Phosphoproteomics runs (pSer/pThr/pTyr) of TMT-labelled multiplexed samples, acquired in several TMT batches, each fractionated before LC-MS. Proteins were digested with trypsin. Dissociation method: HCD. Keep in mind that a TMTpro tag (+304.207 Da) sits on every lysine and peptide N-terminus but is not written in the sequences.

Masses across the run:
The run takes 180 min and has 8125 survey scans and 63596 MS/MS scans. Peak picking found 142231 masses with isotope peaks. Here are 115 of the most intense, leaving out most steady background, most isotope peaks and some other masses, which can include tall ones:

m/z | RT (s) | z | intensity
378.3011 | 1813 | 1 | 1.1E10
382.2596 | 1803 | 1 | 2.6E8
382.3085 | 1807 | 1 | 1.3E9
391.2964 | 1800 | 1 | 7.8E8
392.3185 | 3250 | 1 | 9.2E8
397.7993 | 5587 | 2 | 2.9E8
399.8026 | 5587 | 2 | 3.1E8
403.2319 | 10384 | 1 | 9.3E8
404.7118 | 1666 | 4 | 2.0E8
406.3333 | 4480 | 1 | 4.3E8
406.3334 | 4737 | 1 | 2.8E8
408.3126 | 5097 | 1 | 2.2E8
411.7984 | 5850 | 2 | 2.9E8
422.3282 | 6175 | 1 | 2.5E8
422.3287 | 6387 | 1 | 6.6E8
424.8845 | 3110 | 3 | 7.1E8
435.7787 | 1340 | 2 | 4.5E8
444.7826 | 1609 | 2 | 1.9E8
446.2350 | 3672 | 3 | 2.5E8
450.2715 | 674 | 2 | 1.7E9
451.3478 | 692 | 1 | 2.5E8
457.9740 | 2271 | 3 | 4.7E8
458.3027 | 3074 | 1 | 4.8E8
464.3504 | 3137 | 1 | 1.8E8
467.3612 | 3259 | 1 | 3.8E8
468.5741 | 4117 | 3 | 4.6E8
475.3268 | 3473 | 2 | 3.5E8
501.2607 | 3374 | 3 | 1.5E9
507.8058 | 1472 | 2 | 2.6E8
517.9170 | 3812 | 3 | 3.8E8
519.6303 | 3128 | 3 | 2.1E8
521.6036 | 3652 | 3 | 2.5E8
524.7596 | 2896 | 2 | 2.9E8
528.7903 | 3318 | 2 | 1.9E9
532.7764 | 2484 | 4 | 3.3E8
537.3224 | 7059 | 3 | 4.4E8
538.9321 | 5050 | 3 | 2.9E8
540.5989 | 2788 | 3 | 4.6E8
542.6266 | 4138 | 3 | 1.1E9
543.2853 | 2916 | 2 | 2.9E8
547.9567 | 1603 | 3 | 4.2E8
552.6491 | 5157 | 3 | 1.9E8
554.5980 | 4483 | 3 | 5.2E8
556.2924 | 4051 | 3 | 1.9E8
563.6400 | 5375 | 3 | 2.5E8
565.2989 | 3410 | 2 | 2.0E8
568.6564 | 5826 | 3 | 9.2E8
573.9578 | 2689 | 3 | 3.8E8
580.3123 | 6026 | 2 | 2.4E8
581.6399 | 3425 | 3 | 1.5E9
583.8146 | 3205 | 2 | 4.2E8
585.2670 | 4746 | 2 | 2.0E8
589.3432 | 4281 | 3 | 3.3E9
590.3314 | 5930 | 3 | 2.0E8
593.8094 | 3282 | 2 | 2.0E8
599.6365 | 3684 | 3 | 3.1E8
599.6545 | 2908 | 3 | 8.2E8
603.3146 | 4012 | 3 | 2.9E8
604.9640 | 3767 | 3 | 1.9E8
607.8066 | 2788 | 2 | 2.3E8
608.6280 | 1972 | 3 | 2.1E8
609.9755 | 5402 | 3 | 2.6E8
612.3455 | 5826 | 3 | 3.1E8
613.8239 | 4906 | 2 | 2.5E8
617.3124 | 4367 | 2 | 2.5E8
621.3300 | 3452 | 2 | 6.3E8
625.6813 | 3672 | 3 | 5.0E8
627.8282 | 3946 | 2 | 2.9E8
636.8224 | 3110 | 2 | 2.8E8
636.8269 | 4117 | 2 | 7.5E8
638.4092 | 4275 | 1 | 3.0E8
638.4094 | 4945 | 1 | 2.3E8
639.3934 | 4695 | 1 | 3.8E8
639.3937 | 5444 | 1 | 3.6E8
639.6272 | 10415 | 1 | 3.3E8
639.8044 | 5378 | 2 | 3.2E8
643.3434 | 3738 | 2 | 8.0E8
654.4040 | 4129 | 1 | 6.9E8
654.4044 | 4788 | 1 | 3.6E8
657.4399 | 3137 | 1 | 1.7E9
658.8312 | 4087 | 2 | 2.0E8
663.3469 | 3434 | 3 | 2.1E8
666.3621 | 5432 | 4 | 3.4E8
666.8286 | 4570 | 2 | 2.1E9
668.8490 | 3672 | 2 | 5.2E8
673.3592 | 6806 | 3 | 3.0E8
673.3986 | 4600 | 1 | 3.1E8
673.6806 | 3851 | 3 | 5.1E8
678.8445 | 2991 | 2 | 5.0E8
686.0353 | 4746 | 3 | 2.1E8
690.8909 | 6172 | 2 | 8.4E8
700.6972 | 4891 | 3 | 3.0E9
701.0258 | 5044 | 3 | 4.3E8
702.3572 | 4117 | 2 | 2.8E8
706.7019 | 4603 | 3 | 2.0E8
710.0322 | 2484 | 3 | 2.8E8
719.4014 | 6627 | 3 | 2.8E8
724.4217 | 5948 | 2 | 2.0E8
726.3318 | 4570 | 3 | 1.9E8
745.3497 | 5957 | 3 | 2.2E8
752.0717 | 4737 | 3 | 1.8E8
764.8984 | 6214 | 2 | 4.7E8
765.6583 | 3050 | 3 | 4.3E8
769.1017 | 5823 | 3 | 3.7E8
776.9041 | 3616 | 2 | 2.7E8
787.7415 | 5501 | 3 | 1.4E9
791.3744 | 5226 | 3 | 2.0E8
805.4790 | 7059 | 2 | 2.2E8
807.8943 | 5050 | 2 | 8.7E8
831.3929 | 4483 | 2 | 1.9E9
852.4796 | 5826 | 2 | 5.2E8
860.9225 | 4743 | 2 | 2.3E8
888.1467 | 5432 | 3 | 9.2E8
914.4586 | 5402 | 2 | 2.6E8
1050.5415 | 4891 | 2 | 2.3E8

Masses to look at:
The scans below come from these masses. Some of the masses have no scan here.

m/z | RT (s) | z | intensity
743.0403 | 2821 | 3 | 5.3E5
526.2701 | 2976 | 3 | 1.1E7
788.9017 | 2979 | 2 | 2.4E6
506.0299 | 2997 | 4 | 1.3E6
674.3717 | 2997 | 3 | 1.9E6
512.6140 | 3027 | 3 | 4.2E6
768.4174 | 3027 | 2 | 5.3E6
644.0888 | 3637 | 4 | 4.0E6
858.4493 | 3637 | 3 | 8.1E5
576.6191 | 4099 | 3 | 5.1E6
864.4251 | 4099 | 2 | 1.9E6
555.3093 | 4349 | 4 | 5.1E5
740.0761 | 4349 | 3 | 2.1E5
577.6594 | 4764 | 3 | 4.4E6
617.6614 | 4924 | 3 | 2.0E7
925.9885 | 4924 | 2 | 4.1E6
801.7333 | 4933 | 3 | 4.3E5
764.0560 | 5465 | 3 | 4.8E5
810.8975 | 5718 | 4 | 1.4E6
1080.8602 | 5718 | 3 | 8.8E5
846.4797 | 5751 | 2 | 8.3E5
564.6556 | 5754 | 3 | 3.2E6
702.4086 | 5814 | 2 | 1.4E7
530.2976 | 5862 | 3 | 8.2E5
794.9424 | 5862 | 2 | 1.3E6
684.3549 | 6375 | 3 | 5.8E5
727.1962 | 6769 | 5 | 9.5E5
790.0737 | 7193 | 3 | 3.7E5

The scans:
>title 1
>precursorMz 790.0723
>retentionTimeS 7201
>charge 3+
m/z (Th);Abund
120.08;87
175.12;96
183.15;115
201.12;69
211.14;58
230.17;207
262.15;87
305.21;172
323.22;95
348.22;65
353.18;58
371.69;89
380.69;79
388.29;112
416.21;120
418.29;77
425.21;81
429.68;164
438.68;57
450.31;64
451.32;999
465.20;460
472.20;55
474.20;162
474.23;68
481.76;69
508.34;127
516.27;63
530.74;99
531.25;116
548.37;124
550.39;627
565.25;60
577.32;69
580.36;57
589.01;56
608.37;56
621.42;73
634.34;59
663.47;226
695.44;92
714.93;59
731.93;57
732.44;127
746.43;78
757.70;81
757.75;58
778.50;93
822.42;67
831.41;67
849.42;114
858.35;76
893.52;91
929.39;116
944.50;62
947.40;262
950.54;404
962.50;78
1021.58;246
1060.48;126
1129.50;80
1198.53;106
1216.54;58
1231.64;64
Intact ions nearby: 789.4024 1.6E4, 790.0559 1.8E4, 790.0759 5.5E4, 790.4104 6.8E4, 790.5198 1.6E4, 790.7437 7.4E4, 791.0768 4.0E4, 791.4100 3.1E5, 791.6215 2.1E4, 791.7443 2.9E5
Candidate: SSS[Phospho]ETALSSLAGDDIVK 35% / S[Phospho]SSETALSSLAGDDIVK 30% / SS[Phospho]SETALSSLAGDDIVK 30%
Too few site-determining ions to place the modification firmly.
Fragment annotation for the leading candidate: 451.32 = y(1); 550.39 = y(2); 950.54 = y(6); 947.40 = b(6); 1021.58 = y(7); 663.47 = y(3); 305.21 = whole tag; 1060.48 = b(7); 929.39 = b(6)-H2O; 849.42 = b(6)-H3PO4; 778.50 = y(4); 893.52 = y(5); 1129.50 = b(8)-H2O; 962.50 = b(7)-H3PO4; 858.35 = b(5)-H2O; 201.12 = int LS; 1216.54 = b(9)-H2O

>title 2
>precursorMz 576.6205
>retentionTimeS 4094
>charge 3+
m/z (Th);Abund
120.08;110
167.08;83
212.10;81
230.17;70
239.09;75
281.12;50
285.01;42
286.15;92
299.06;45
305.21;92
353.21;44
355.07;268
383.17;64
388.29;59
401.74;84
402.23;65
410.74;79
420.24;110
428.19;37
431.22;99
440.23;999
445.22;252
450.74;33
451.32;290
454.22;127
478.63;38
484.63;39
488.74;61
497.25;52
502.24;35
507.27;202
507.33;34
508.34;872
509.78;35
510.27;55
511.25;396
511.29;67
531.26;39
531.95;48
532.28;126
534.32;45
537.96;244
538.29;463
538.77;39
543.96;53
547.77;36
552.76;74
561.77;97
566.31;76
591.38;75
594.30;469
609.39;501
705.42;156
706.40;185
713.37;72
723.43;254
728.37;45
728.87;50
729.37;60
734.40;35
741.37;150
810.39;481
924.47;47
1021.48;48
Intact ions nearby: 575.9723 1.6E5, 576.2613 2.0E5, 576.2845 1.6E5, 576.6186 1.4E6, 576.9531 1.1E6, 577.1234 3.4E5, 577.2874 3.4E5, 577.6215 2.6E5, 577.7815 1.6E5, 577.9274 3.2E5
Candidate: DSSFS[Phospho]PNTGK 99%
Fragment annotation: 508.34 = y(2); 609.39 = y(3); 810.39 = b(5)-H3PO4; 594.30 = b(3); 451.32 = y(1); 723.43 = y(4); 507.27 = b(2); 706.40 = y(4)-NH3; 705.42 = y(4)-H2O; 741.37 = b(4); 120.08 = imm F; 420.24 = b(1); 305.21 = whole tag; 401.74 = y(5)-H2O(2+); 212.10 = int PN; 410.74 = y(5)(2+); 566.31 = a(3); 591.38 = y(3)-H2O; 713.37 = a(4); 402.23 = y(5)-NH3(2+); 543.96 = parent-H3PO4(3+); 1021.48 = b(7)-H3PO4; 353.21 = y(4)-H2O(2+)

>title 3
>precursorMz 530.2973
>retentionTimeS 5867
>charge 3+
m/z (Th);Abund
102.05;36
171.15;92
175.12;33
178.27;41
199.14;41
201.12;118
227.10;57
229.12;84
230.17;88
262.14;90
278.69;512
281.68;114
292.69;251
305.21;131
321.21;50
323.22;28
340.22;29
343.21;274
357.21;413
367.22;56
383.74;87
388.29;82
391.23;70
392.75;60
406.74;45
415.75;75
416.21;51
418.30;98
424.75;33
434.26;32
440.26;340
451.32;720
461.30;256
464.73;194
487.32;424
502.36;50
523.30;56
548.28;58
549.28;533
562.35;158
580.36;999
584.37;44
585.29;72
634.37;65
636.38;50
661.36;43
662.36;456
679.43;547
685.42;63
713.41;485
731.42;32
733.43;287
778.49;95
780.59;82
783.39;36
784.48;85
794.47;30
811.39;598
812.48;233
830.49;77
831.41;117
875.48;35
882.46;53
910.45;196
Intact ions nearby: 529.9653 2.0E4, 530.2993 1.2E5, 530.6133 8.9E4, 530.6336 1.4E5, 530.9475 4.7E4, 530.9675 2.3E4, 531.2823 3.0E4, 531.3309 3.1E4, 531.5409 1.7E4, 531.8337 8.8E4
Candidate: LS[Phospho]PEVVEK 99%
Fragment annotation: 580.36 = y(2); 451.32 = y(1); 811.39 = b(4); 679.43 = y(3); 713.41 = b(4)-H3PO4; 487.32 = b(2)-H3PO4; 812.48 = b(5)-H3PO4; 910.45 = b(5); 562.35 = y(2)-H2O; 305.21 = whole tag; 201.12 = int EV-CO; 281.68 = y(2)-H2O(2+); 418.30 = b(1); 778.49 = y(4); 171.15 = int VV-CO; 229.12 = int EV; 585.29 = b(2); 227.10 = int PE; 882.46 = a(5); 584.37 = b(3)-H3PO4; 199.14 = int VV; 102.05 = imm E; 783.39 = a(4); 340.22 = y(3)(2+)

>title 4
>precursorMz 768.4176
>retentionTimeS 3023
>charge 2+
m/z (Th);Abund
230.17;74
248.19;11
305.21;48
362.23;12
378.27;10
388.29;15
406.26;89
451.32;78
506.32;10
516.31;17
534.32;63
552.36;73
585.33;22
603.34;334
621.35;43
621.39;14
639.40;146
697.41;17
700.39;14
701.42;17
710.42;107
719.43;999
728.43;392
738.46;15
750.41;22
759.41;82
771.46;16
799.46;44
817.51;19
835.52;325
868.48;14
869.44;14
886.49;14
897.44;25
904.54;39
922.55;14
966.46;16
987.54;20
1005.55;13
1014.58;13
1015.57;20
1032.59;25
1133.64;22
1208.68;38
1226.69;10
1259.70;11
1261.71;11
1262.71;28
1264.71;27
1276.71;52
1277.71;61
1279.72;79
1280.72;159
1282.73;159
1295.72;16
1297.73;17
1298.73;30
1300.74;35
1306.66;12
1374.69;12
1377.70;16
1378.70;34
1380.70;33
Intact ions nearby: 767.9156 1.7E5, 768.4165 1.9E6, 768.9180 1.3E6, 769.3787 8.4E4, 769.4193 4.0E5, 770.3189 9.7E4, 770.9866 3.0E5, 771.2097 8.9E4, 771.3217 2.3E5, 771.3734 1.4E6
Candidate: TQS[Phospho]PVSTK 99%
Fragment annotation: 719.43 = parent-H3PO4(2+); 603.34 = b(3)-H3PO4; 835.52 = y(5); 639.40 = y(3); 406.26 = b(1); 759.41 = parent-H2O(2+); 451.32 = y(1); 552.36 = y(2); 534.32 = b(2); 305.21 = whole tag; 799.46 = b(5)-H3PO4; 904.54 = y(6)-H3PO4; 897.44 = b(5); 1032.59 = y(7)-H3PO4; 987.54 = b(7)-H3PO4; 817.51 = y(5)-H2O; 516.31 = b(2)-H2O; 966.46 = b(6)-H2O; 738.46 = y(4); 700.39 = b(4)-H3PO4; 869.44 = a(5); 886.49 = b(6)-H3PO4; 621.39 = y(3)-H2O; 506.32 = a(2); 378.27 = a(1)

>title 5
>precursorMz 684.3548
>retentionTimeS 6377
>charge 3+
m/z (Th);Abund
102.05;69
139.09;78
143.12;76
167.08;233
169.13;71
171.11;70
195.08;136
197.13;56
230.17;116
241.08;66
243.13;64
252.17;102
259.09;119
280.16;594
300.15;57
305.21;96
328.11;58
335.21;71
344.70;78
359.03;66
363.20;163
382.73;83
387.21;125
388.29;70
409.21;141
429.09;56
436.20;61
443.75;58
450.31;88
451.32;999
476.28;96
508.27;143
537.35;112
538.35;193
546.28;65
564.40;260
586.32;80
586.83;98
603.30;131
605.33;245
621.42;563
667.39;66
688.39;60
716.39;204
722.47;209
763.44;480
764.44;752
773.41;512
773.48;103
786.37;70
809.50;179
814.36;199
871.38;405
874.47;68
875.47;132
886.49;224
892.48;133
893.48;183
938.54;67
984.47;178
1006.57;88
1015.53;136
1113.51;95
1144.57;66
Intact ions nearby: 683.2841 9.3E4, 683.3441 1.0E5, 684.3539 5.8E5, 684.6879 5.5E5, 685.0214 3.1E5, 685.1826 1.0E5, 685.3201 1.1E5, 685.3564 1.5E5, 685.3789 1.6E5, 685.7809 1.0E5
Candidate: DGS[Phospho]GLGLEESTGLK 95%
Fragment annotation: 451.32 = y(1); 621.42 = y(3); 773.41 = b(6)-H3PO4; 871.38 = b(6); 564.40 = y(2); 886.49 = b(7)-H3PO4; 722.47 = y(4); 716.39 = b(5)-H3PO4; 814.36 = b(5); 809.50 = y(5); 984.47 = b(7); 1015.53 = b(8)-H3PO4; 603.30 = b(4)-H3PO4; 259.09 = int EE; 305.21 = whole tag; 1113.51 = b(8); 143.12 = int GL-CO; 171.11 = int GL; 786.37 = a(5); 102.05 = imm E; 938.54 = y(6); 1144.57 = b(9)-H3PO4; 241.08 = int EE-H2O; 546.28 = b(3)-H3PO4; 243.13 = int LE; 300.15 = int GLE

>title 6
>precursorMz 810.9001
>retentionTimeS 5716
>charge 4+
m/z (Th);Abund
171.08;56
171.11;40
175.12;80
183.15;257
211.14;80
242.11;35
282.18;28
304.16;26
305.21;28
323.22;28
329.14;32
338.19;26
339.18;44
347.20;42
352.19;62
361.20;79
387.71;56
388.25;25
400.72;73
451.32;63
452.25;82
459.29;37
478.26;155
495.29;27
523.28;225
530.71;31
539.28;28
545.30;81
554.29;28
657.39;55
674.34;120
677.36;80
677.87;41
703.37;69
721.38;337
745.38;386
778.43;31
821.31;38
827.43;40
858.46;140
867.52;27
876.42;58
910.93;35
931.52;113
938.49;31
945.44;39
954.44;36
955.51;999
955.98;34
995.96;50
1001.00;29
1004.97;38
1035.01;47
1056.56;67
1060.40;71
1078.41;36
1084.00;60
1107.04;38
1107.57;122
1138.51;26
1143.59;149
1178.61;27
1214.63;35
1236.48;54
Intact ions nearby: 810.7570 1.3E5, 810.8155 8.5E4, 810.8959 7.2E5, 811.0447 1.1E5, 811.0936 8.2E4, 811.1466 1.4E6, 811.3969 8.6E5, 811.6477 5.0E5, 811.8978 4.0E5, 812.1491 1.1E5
Candidate: M[Oxidation]APTPIPTRS[Phospho]PSDSSTASTPIAEQIER 85% / M[Oxidation]APTPIPT[Phospho]RSPSDSSTASTPIAEQIER 10%
Too few site-determining ions to place the modification firmly.
Fragment annotation for the leading candidate: 955.51 = y(8); 745.38 = y(6); 721.38 = b(4); 183.15 = int PI-CO; 523.28 = b(2); 478.26 = y(8)(2+); 1143.59 = y(10); 858.46 = y(7); 674.34 = y(5); 931.52 = b(6); 452.25 = b(1); 545.30 = y(4); 175.12 = y(1); 211.14 = int PI; 703.37 = b(4)-H2O; 1056.56 = y(9); 1084.00 = b(18)-H2O(2+); 876.42 = b(13)(2+); 657.39 = b(4)-CH4SO; 677.87 = b(10)-H3PO4(2+); 827.43 = b(13)-H3PO4(2+); 1004.97 = b(16)-H2O(2+); 459.29 = b(2)-CH4SO; 954.44 = b(15)-H2O(2+); 1214.63 = y(11); 910.93 = b(14)-H2O(2+); 329.14 = int AEQ; 938.49 = y(8)-NH3; 305.21 = whole tag; 539.28 = int PIAEQ; 282.18 = int PIA; 867.52 = b(6)-CH4SO; 495.29 = a(2); 304.16 = y(2)

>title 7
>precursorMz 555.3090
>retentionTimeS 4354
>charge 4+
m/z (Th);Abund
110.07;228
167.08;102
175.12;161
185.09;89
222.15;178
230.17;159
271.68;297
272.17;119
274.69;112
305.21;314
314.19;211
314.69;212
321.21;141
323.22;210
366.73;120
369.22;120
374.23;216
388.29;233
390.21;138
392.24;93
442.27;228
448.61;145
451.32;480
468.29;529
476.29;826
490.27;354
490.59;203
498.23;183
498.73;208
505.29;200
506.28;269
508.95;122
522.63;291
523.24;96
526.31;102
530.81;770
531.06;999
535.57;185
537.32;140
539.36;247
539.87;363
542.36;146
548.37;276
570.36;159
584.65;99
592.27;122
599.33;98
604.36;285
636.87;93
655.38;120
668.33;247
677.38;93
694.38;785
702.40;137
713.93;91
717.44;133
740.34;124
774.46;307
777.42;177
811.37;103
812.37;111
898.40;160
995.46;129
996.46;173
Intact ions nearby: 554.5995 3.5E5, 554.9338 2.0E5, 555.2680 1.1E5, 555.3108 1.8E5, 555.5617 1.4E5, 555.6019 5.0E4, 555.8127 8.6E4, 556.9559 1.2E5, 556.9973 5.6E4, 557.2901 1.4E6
Candidate: AEVLGHKT[Phospho]PEPVPR 99%
Fragment annotation: 531.06 = parent-H3PO4(4+)+i; 694.38 = y(6); 530.81 = parent-H3PO4(4+); 468.29 = y(4); 305.21 = whole tag; 774.46 = b(5); 604.36 = b(3); 110.07 = imm H; 505.29 = b(2); 777.42 = y(7)-H3PO4; 175.12 = y(1); 448.61 = b(7)(3+); 702.40 = y(10)-H3PO4(2+); 717.44 = b(4); 508.95 = b(8)(3+); 272.17 = y(2); 713.93 = b(8)-H3PO4(2+)

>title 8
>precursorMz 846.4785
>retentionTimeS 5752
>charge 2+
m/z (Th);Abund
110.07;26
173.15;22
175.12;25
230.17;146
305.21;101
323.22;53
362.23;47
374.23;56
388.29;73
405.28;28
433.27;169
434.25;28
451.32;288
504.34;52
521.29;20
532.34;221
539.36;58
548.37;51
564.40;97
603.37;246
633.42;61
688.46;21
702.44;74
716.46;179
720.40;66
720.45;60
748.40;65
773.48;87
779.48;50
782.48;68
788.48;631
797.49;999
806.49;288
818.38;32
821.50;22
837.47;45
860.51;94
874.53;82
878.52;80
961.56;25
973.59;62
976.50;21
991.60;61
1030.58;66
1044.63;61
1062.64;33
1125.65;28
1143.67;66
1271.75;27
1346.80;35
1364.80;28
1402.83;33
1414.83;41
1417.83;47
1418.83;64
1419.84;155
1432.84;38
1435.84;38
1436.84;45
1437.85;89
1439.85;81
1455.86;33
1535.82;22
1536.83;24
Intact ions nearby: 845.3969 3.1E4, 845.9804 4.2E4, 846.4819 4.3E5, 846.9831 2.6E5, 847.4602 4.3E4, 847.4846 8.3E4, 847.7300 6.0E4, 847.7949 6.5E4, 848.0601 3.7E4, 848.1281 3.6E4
Candidate: GAVALGTSS[Phospho]LK 98%
Fragment annotation: 797.49 = parent-H3PO4(2+); 451.32 = y(1); 603.37 = b(4); 532.34 = b(3); 716.46 = b(5); 433.27 = b(2); 305.21 = whole tag; 564.40 = y(2); 773.48 = b(6); 874.53 = b(7); 878.52 = y(6)-H3PO4; 1030.58 = b(9)-H3PO4; 1143.67 = b(10)-H3PO4; 633.42 = y(3)-H3PO4; 991.60 = y(7)-H3PO4; 720.45 = y(4)-H3PO4; 504.34 = a(3); 362.23 = b(1); 837.47 = parent-H2O(2+); 1062.64 = y(8)-H3PO4; 405.28 = a(2); 961.56 = b(8); 821.50 = y(5)-H3PO4; 688.46 = a(5); 976.50 = y(6)

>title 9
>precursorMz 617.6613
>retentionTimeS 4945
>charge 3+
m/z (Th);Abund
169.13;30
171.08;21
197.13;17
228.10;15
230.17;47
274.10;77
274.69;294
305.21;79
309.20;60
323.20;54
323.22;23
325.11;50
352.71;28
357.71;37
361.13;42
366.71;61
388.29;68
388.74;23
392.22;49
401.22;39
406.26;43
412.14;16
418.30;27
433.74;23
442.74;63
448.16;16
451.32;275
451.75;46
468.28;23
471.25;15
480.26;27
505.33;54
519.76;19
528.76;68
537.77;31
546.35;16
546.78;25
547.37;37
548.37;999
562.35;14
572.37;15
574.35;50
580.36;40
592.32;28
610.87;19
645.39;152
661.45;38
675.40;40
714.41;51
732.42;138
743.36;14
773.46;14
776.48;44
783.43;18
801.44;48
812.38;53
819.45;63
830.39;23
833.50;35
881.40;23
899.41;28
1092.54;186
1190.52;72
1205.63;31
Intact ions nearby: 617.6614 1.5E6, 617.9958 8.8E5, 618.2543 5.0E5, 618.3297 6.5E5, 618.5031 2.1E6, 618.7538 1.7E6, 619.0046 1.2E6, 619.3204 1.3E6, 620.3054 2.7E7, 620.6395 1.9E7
Candidate: TVS[Phospho]ASSTGDLPK 99%
Fragment annotation: 548.37 = y(2); 274.69 = y(2)(2+); 451.32 = y(1); 1092.54 = b(9)-H3PO4; 645.39 = b(4)-H3PO4; 732.42 = b(5)-H3PO4; 305.21 = whole tag; 274.10 = int TGD; 1190.52 = b(9); 819.45 = b(6)-H3PO4; 505.33 = b(2); 812.38 = b(5)-H2O; 574.35 = b(3)-H3PO4; 776.48 = y(4); 406.26 = b(1); 361.13 = int STGD; 661.45 = y(3); 833.50 = y(5); 1205.63 = b(10)-H3PO4; 899.41 = b(6)-H2O; 830.39 = b(5); 388.74 = y(4)(2+); 743.36 = b(4)

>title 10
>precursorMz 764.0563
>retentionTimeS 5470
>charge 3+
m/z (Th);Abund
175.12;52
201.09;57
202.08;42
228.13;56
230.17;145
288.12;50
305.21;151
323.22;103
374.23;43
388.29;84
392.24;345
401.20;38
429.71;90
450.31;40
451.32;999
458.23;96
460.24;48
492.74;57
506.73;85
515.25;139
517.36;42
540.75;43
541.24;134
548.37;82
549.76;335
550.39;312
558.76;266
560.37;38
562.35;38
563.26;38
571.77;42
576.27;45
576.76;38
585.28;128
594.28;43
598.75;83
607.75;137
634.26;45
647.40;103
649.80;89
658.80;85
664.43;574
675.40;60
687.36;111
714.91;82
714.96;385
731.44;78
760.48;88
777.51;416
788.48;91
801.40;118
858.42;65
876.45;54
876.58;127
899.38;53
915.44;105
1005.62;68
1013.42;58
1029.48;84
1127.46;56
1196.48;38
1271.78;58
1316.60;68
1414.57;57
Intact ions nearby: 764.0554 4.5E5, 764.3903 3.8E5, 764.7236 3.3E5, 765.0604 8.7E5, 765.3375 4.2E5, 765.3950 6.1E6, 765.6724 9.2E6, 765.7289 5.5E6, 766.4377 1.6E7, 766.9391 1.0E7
Candidate: SPS[Phospho]ENGGNSAEVLNVK 75% / S[Phospho]PSENGGNSAEVLNVK 20%
Too few site-determining ions to place the modification firmly.
Fragment annotation for the leading candidate: 451.32 = y(1); 664.43 = y(3); 777.51 = y(4); 392.24 = b(1); 550.39 = y(2); 305.21 = whole tag; 876.58 = y(5); 801.40 = b(5)-H3PO4; 687.36 = b(4)-H3PO4; 915.44 = b(7)-H3PO4; 647.40 = y(3)-NH3; 760.48 = y(4)-NH3; 1029.48 = b(8)-H3PO4; 1005.62 = y(6); 1316.60 = b(11)-H3PO4; 858.42 = b(6)-H3PO4; 1013.42 = b(7); 201.09 = int AE; 1414.57 = b(11); 228.13 = int LN; 1127.46 = b(8); 899.38 = b(5); 288.12 = int SAE; 202.08 = int NS; 1196.48 = b(9)-H2O

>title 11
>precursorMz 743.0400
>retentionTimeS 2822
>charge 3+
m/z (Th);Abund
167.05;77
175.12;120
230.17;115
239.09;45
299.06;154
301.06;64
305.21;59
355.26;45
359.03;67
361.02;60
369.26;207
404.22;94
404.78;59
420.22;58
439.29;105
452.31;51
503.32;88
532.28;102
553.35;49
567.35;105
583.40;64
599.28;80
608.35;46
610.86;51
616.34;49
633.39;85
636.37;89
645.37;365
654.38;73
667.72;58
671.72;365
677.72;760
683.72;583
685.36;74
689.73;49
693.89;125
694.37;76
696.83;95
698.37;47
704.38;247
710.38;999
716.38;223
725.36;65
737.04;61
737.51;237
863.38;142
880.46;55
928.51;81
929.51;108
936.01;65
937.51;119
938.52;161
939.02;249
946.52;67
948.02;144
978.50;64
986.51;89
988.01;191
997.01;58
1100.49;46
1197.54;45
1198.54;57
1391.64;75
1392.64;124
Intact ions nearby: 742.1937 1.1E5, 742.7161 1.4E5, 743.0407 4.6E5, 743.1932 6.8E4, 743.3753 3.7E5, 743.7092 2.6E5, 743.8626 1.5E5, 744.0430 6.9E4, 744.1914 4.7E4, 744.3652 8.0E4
Candidate: KAS[Phospho]QQSS[Phospho]PIQTQR 95%
Fragment annotation: 710.38 = parent-H3PO4(3+); 737.51 = b(1); 369.26 = b(1)(2+); 175.12 = y(1); 567.35 = b(5)-H3PO4(2+); 439.29 = b(3)-H3PO4(2+); 532.28 = y(4); 404.22 = y(3); 503.32 = b(4)-H3PO4(2+); 404.78 = b(2)(2+); 305.21 = whole tag; 610.86 = b(6)-H3PO4(2+); 616.34 = b(5)(2+)

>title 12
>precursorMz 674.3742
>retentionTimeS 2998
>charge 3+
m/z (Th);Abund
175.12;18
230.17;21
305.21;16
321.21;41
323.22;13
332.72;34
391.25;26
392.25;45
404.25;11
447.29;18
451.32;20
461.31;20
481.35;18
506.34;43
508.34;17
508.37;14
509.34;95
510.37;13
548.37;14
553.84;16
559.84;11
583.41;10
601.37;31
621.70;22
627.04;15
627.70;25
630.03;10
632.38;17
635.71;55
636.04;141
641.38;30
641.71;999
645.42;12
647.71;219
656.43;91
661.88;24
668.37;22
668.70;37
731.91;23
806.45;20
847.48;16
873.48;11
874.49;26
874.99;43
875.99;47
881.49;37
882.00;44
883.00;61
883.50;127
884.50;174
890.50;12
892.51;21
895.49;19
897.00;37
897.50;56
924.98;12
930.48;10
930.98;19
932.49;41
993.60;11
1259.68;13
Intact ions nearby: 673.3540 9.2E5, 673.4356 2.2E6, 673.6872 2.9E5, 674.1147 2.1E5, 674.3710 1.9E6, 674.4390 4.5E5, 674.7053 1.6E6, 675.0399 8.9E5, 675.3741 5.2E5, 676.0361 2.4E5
Candidate: RAS[Phospho]SEIVTEGKR 40%
Fragment annotation: 641.71 = parent-H3PO4(3+); 668.70 = parent-NH3(3+); 332.72 = y(3)(2+); 601.37 = b(3)-H3PO4; 661.88 = y(9)(2+); 731.91 = y(11)-H3PO4(2+); 668.37 = parent-H2O(3+); 461.31 = b(1); 175.12 = y(1); 553.84 = y(7)(2+); 305.21 = whole tag; 1259.68 = b(9)-H3PO4; 993.60 = y(6)

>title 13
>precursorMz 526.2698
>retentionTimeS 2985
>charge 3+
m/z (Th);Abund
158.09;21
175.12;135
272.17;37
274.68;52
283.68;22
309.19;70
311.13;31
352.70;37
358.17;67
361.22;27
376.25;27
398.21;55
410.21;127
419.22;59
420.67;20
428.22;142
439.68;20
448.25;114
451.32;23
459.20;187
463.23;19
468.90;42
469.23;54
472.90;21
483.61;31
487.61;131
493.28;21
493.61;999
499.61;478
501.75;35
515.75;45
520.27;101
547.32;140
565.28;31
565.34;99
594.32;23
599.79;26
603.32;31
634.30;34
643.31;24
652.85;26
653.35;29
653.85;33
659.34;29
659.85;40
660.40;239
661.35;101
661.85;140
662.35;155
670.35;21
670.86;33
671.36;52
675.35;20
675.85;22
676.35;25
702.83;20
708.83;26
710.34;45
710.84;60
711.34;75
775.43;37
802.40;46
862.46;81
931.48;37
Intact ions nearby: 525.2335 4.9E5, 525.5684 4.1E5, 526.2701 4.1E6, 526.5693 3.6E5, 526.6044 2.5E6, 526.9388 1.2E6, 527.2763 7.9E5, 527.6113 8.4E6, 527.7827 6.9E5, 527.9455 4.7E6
Candidate: SRS[Phospho]SDIVSSVR 90% / S[Phospho]RSSDIVSSVR 10%
Too few site-determining ions to place the modification firmly.
Fragment annotation for the leading candidate: 493.61 = parent-H3PO4(3+); 660.40 = y(6); 459.20 = b(5)(2+); 547.32 = y(5); 175.12 = y(1); 410.21 = b(5)-H3PO4(2+); 448.25 = y(4); 520.27 = parent-H2O(3+); 862.46 = y(8); 309.19 = b(3)-H3PO4(2+); 358.17 = b(3)(2+); 274.68 = b(2)(2+); 515.75 = b(6)(2+); 352.70 = b(4)-H3PO4(2+); 775.43 = y(7); 931.48 = y(9)-H3PO4; 565.28 = b(7)(2+); 603.32 = b(9)-H3PO4(2+); 361.22 = y(3); 599.79 = b(8)-H2O(2+); 643.31 = b(9)-H2O(2+); 158.09 = y(1)-NH3

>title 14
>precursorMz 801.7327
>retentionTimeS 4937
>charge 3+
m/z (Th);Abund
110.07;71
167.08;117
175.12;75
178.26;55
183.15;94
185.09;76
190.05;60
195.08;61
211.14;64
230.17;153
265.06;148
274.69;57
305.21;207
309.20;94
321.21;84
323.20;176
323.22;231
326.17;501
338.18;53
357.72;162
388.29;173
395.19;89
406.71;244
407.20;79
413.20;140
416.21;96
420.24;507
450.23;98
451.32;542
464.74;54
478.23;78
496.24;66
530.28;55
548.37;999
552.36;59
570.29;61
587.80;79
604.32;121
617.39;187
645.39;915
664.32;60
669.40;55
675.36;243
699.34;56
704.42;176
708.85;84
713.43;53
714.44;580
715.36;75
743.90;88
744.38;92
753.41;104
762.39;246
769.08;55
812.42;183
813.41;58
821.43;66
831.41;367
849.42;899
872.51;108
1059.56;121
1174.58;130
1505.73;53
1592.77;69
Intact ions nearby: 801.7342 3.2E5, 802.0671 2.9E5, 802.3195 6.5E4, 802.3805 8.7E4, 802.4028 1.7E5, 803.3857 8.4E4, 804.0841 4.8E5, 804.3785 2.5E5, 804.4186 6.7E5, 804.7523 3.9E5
Candidate: DPSASSPLDSTAASPS[Phospho]PK 99%
Fragment annotation: 548.37 = y(2); 849.42 = b(6); 714.44 = y(4)-H3PO4; 451.32 = y(1); 420.24 = b(1); 326.17 = int PLD; 831.41 = b(6)-H2O; 762.39 = b(5); 406.71 = y(4)(2+); 675.36 = b(4); 305.21 = whole tag; 617.39 = y(3)-H3PO4; 812.42 = y(4); 357.72 = y(4)-H3PO4(2+); 265.06 = int PS[Phospho]; 413.20 = int SPLD; 1174.58 = b(9); 604.32 = b(3); 1059.56 = b(8); 167.08 = int PS-H2O; 872.51 = y(6)-H3PO4; 450.23 = y(5)(2+); 309.20 = y(3)-H3PO4(2+); 183.15 = int PL-CO; 744.38 = b(5)-H2O; 185.09 = int PS; 715.36 = y(3); 821.43 = a(6); 211.14 = int PL; 274.69 = y(2)(2+)

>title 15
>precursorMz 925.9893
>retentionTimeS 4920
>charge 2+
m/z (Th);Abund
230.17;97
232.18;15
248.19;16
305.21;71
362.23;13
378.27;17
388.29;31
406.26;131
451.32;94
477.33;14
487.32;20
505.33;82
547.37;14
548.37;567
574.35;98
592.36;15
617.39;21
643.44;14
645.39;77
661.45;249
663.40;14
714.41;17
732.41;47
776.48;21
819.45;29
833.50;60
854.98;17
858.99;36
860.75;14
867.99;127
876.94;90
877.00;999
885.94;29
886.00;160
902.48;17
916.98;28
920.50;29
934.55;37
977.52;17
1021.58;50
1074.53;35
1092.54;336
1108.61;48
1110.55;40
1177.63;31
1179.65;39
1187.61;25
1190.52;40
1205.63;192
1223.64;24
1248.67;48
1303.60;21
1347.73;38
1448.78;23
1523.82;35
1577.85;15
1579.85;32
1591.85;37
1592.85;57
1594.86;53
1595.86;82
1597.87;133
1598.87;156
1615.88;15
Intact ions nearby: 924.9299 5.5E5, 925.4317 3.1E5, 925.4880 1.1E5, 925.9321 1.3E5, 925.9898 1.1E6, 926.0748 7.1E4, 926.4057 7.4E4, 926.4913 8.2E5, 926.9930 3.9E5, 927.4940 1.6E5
Same neutral mass as scan 9, at another charge and at about the same time. The peaks in common include scan 9's b(1), b(2), b(9), y(1), y(2), y(3), y(4) and y(5).
Candidate: TVS[Phospho]ASSTGDLPK 80% / TVSAS[Phospho]STGDLPK 20%
Too few site-determining ions to place the modification firmly.
Fragment annotation for the leading candidate: 877.00 = parent-H3PO4(2+); 548.37 = y(2); 1092.54 = b(9)-H3PO4; 661.45 = y(3); 1205.63 = b(10)-H3PO4; 406.26 = b(1); 574.35 = b(3)-H3PO4; 451.32 = y(1); 505.33 = b(2); 645.39 = b(4)-H3PO4; 305.21 = whole tag; 833.50 = y(5); 1021.58 = y(7); 1248.67 = y(10)-H3PO4; 1108.61 = y(8); 732.41 = b(5)-H3PO4; 1190.52 = b(9); 1179.65 = y(9); 1347.73 = y(11)-H3PO4; 934.55 = y(6); 920.50 = b(7)-H3PO4; 819.45 = b(6)-H3PO4; 916.98 = parent-H2O(2+); 1303.60 = b(10); 776.48 = y(4); 487.32 = b(2)-H2O; 977.52 = b(8)-H3PO4; 378.27 = a(1); 643.44 = y(3)-H2O; 477.33 = a(2)

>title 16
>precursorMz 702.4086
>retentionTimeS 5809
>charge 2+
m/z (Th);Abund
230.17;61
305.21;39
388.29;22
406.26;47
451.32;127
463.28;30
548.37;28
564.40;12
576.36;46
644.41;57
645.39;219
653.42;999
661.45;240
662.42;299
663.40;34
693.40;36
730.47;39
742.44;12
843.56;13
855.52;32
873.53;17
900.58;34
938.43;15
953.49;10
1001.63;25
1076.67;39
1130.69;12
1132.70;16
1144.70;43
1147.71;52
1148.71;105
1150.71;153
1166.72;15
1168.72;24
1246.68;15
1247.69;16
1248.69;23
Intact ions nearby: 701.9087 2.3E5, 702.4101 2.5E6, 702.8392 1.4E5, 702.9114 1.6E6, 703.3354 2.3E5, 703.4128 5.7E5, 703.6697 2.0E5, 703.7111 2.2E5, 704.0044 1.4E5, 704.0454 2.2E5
Candidate: TGLS[Phospho]PLK 50% / TGLS[Phospho]PIK 50%
These differ only by I and L, which have the same mass.
Fragment annotation for the leading candidate: 653.42 = parent-H3PO4(2+); 661.45 = y(3); 645.39 = b(4)-H3PO4; 451.32 = y(1); 406.26 = b(1); 576.36 = b(3); 305.21 = whole tag; 730.47 = y(4)-H3PO4; 693.40 = parent-H2O(2+); 900.58 = y(6)-H3PO4; 855.52 = b(6)-H3PO4; 463.28 = b(2); 548.37 = a(3); 843.56 = y(5)-H3PO4; 564.40 = y(2); 742.44 = b(5)-H3PO4; 953.49 = b(6)

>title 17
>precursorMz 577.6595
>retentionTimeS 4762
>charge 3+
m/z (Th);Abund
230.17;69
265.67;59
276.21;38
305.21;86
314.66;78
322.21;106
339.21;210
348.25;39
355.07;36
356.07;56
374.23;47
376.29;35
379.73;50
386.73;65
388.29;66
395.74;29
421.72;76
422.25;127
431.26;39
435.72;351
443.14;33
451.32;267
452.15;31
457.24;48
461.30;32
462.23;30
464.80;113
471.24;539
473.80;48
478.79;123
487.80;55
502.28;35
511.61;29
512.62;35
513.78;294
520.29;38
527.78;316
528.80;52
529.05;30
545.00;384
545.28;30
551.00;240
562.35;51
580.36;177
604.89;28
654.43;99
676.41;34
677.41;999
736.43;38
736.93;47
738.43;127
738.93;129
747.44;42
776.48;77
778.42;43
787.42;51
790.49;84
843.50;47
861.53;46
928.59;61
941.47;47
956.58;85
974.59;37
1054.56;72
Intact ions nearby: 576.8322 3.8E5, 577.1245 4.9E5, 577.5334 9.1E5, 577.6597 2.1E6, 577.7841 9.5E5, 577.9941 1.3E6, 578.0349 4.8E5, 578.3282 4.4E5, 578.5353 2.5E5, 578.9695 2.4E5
Candidate: RS[Phospho]LEAIPEK 98%
Fragment annotation: 677.41 = y(3); 471.24 = b(5)(2+); 545.00 = parent-H3PO4(3+); 435.72 = b(4)(2+); 527.78 = b(6)(2+); 451.32 = y(1); 339.21 = y(3)(2+); 580.36 = y(2); 422.25 = b(5)-H3PO4(2+); 478.79 = b(6)-H3PO4(2+); 322.21 = b(3)-H3PO4(2+); 305.21 = whole tag; 956.58 = b(6)-H3PO4; 790.49 = y(4); 314.66 = b(2)(2+); 1054.56 = b(6); 386.73 = b(4)-H3PO4(2+); 265.67 = b(2)-H3PO4(2+); 562.35 = y(2)-H2O; 941.47 = b(5); 843.50 = b(5)-H3PO4; 861.53 = y(5); 462.23 = b(5)-H2O(2+)

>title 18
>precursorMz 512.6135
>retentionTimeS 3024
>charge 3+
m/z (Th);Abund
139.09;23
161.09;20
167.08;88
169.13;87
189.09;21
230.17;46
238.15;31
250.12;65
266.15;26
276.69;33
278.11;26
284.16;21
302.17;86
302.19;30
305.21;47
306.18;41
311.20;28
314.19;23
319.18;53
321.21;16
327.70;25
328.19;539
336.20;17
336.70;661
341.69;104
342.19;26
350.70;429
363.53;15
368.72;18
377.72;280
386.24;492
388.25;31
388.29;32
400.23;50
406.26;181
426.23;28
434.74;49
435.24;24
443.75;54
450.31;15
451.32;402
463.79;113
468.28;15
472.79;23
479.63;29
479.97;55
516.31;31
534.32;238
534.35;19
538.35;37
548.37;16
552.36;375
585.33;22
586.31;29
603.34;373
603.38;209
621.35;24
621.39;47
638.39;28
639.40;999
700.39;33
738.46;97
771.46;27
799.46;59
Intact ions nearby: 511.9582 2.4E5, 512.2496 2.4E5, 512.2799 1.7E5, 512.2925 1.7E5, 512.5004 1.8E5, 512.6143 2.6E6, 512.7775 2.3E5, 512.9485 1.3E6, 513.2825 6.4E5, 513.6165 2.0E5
The same neutral mass as scan 4, at another charge and at about the same time. The peaks in common include scan 4's b(1), b(2), y(1), y(2), y(3) and y(4).
Candidate: TQS[Phospho]PVSTK 99%
Fragment annotation: 639.40 = y(3); 451.32 = y(1); 552.36 = y(2); 603.34 = b(3)-H3PO4; 534.32 = b(2); 406.26 = b(1); 738.46 = y(4); 799.46 = b(5)-H3PO4; 305.21 = whole tag; 621.39 = y(3)-H2O; 700.39 = b(4)-H3PO4; 276.69 = y(2)(2+); 516.31 = b(2)-H2O; 311.20 = y(3)-H2O(2+); 266.15 = int PVS-H2O; 284.16 = int PVS; 189.09 = int ST; 161.09 = int ST-CO; 534.35 = y(2)-H2O

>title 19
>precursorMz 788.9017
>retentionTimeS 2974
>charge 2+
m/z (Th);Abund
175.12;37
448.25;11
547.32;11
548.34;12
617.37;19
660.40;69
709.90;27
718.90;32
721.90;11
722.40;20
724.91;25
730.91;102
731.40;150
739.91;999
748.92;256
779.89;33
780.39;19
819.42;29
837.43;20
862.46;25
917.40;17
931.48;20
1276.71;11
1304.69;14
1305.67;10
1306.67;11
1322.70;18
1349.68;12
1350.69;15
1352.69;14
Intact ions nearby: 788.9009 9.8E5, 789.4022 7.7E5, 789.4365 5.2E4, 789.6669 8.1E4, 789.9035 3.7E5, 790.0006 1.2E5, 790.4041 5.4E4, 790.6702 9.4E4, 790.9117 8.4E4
Same neutral mass as scan 13, in a different charge state and at about the same time. The peaks in common include scan 13's y(1), y(4), y(5), y(6) and y(8).
Candidate: SRS[Phospho]SDIVSSVR 95%
Fragment annotation: 739.91 = parent-H3PO4(2+); 660.40 = y(6); 175.12 = y(1); 779.89 = parent-H2O(2+); 819.42 = b(5)-H3PO4; 862.46 = y(8); 931.48 = y(9)-H3PO4; 780.39 = parent-NH3(2+); 617.37 = b(3)-H3PO4; 917.40 = b(5); 548.34 = b(2); 448.25 = y(4); 547.32 = y(5)

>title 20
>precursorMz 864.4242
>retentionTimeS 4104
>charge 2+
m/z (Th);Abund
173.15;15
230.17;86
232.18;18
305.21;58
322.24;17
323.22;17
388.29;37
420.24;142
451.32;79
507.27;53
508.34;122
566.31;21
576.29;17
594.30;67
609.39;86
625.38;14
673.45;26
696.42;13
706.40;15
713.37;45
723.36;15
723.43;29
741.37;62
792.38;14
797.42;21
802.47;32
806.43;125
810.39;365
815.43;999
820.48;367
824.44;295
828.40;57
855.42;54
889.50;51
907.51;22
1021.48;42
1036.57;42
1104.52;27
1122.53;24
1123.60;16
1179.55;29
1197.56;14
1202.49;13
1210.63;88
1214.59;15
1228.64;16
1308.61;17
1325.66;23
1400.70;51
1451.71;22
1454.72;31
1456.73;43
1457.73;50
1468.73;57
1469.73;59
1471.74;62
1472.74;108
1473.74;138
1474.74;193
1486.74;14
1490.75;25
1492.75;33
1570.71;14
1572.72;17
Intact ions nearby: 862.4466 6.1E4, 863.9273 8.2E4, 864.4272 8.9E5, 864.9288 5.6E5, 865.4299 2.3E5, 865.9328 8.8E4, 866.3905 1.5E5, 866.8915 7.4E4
Same neutral mass as scan 2, at another charge and at about the same time. The peaks in common include scan 2's b(1), b(2), b(3), b(4), y(1), y(2), y(3) and y(4).
Candidate: DSSFS[Phospho]PNTGK 99%
Fragment annotation: 815.43 = parent-H3PO4(2+); 820.48 = y(5); 810.39 = b(5)-H3PO4; 420.24 = b(1); 508.34 = y(2); 1210.63 = y(9)-H3PO4; 609.39 = y(3); 451.32 = y(1); 594.30 = b(3); 741.37 = b(4); 305.21 = whole tag; 855.42 = parent-H2O(2+); 507.27 = b(2); 889.50 = y(6)-H3PO4; 713.37 = a(4); 1036.57 = y(7)-H3PO4; 1021.48 = b(7)-H3PO4; 802.47 = y(5)-H2O; 723.43 = y(4); 1179.55 = b(9)-H3PO4; 1122.53 = b(8)-H3PO4; 566.31 = a(3); 576.29 = b(3)-H2O; 1308.61 = y(9); 1123.60 = y(8)-H3PO4; 706.40 = y(4)-NH3; 723.36 = b(4)-H2O; 1202.49 = b(8)-H2O

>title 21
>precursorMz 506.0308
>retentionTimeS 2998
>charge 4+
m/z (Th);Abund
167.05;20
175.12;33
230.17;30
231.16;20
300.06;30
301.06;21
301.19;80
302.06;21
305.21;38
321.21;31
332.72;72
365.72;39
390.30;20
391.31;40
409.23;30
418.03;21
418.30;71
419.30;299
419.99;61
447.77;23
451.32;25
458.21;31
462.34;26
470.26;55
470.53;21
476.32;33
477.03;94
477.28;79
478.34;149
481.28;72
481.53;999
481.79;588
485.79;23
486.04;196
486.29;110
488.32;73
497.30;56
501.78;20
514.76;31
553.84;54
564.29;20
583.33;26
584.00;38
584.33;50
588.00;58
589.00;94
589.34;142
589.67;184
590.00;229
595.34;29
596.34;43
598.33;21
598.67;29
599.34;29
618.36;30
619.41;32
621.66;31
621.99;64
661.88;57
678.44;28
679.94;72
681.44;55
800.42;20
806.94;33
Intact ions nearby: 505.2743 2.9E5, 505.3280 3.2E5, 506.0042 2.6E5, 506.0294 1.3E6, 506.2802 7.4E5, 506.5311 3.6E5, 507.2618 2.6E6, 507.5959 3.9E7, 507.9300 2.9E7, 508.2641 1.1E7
Candidate: RAS[Phospho]SEIVTEGKR 75%
Fragment annotation: 481.53 = parent-H3PO4(4+); 481.79 = parent-H3PO4(4+)+i; 301.19 = b(3)-H3PO4(2+); 332.72 = y(3)(2+); 661.88 = y(9)(2+); 497.30 = y(6)(2+); 553.84 = y(7)(2+); 305.21 = whole tag; 175.12 = y(1); 514.76 = b(6)(2+); 458.21 = b(5)(2+); 409.23 = b(5)-H3PO4(2+); 618.36 = y(8)(2+); 447.77 = y(5)(2+); 501.78 = parent-NH3(4+); 231.16 = b(1)(2+); 564.29 = b(7)(2+)

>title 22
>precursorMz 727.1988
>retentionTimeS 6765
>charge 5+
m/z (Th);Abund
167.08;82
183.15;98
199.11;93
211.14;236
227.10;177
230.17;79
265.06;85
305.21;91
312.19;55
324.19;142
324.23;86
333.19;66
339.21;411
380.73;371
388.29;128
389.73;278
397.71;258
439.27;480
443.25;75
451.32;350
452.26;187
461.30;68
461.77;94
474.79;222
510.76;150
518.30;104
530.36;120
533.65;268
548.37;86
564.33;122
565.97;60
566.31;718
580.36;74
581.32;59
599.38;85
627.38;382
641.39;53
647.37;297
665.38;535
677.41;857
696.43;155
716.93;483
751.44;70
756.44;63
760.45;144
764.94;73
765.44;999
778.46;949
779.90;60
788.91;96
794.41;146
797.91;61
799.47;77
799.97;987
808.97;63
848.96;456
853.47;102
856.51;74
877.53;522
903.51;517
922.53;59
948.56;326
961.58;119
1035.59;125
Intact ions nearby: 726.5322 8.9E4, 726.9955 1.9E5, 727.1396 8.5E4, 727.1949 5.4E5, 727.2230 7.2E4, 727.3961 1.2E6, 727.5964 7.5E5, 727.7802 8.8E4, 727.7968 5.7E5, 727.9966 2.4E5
Candidate: STATLVASSGSGTSTPLIPS[Phospho]PKPEPEK 99%
Fragment annotation: 799.97 = y(9)-H3PO4(2+); 778.46 = b(5); 677.41 = y(3); 566.31 = y(9)(3+); 665.38 = b(4); 877.53 = b(6); 903.51 = y(5); 716.93 = y(7)(2+); 848.96 = y(9)(2+); 339.21 = y(3)(2+); 451.32 = y(1); 948.56 = b(7); 647.37 = b(4)-H2O; 211.14 = int PL; 452.26 = y(5)(2+); 227.10 = int PE; 794.41 = int PS[Phospho]PK; 760.45 = b(5)-H2O; 1035.59 = b(8); 564.33 = b(3); 530.36 = int PK; 961.58 = y(12)-H3PO4(2+); 183.15 = int PL-CO; 199.11 = int TP; 305.21 = whole tag; 324.23 = int PLI; 265.06 = int PS[Phospho]; 443.25 = y(5)-H2O(2+); 580.36 = y(2); 856.51 = y(10)-H3PO4(2+); 751.44 = y(8)-H3PO4(2+); 312.19 = int TPL

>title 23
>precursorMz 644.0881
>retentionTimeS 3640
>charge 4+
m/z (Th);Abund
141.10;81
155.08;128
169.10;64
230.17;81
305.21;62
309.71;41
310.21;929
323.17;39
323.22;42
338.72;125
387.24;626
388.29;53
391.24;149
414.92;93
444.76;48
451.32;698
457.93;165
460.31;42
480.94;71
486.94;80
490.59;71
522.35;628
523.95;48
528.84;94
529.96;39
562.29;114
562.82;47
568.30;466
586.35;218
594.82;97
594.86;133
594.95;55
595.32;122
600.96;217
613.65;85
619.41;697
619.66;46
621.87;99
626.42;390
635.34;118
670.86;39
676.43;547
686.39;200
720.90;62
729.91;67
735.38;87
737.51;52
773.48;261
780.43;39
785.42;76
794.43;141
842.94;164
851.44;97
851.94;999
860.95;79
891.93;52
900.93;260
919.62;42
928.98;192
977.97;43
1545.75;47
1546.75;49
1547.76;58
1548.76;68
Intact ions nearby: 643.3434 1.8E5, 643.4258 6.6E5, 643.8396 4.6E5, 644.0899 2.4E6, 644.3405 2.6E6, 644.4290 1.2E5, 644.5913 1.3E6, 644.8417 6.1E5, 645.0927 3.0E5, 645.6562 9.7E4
Candidate: KLS[Phospho]HDAESEDPGPAK 98%
Fragment annotation: 851.94 = b(10)-H3PO4(2+); 310.21 = y(3)(2+); 451.32 = y(1); 619.41 = y(3); 522.35 = y(2); 387.24 = y(5)(2+); 676.43 = y(4); 773.48 = y(5); 900.93 = b(10)(2+); 586.35 = b(5)-H3PO4(2+); 600.96 = b(10)(3+); 686.39 = b(7)-H3PO4(2+); 928.98 = b(12)-H3PO4(2+); 794.43 = b(9)-H3PO4(2+); 155.08 = int PG; 338.72 = y(4)(2+); 635.34 = b(5)(2+); 621.87 = b(6)-H3PO4(2+); 528.84 = b(4)-H3PO4(2+); 735.38 = b(7)(2+); 141.10 = int PA-CO; 490.59 = b(7)(3+); 729.91 = b(8)-H3PO4(2+); 169.10 = int PA; 305.21 = whole tag; 891.93 = b(10)-H2O(2+); 737.51 = b(1); 444.76 = y(6)(2+); 977.97 = b(12)(2+); 460.31 = b(3)-H3PO4(2+); 919.62 = b(3)-H3PO4; 670.86 = b(6)(2+); 323.17 = int PGPA

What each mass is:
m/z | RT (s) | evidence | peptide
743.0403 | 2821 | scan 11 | KAS[Phospho]QQSS[Phospho]PIQTQR
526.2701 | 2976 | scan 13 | SRS[Phospho]SDIVSSVR (site uncertain)
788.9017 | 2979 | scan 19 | SRS[Phospho]SDIVSSVR
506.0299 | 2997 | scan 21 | RAS[Phospho]SEIVTEGKR (uncertain)
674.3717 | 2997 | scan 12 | RAS[Phospho]SEIVTEGKR (only a guess)
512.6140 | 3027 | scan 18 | TQS[Phospho]PVSTK
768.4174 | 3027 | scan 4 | TQS[Phospho]PVSTK
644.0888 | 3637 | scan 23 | KLS[Phospho]HDAESEDPGPAK
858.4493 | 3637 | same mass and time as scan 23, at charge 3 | KLS[Phospho]HDAESEDPGPAK
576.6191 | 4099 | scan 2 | DSSFS[Phospho]PNTGK
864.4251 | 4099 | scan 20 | DSSFS[Phospho]PNTGK
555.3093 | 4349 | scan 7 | AEVLGHKT[Phospho]PEPVPR
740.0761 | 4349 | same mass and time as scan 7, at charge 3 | AEVLGHKT[Phospho]PEPVPR
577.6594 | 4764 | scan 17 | RS[Phospho]LEAIPEK
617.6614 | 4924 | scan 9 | TVS[Phospho]ASSTGDLPK
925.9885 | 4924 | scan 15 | TVS[Phospho]ASSTGDLPK (site uncertain)
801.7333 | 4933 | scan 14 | DPSASSPLDSTAASPS[Phospho]PK
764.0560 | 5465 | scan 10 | SPS[Phospho]ENGGNSAEVLNVK (site uncertain)
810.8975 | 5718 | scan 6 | M[Oxidation]APTPIPTRS[Phospho]PSDSSTASTPIAEQIER (site uncertain)
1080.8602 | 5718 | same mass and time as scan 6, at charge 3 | M[Oxidation]APTPIPTRS[Phospho]PSDSSTASTPIAEQIER (site uncertain)
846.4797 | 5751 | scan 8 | GAVALGTSS[Phospho]LK
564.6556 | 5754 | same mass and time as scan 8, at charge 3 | GAVALGTSS[Phospho]LK
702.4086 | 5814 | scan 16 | TGLS[Phospho]PLK (I or L uncertain)
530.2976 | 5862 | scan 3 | LS[Phospho]PEVVEK
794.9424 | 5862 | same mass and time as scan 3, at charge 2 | LS[Phospho]PEVVEK
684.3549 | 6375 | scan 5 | DGS[Phospho]GLGLEESTGLK
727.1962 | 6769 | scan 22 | STATLVASSGSGTSTPLIPS[Phospho]PKPEPEK
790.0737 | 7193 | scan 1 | SSS[Phospho]ETALSSLAGDDIVK (site uncertain)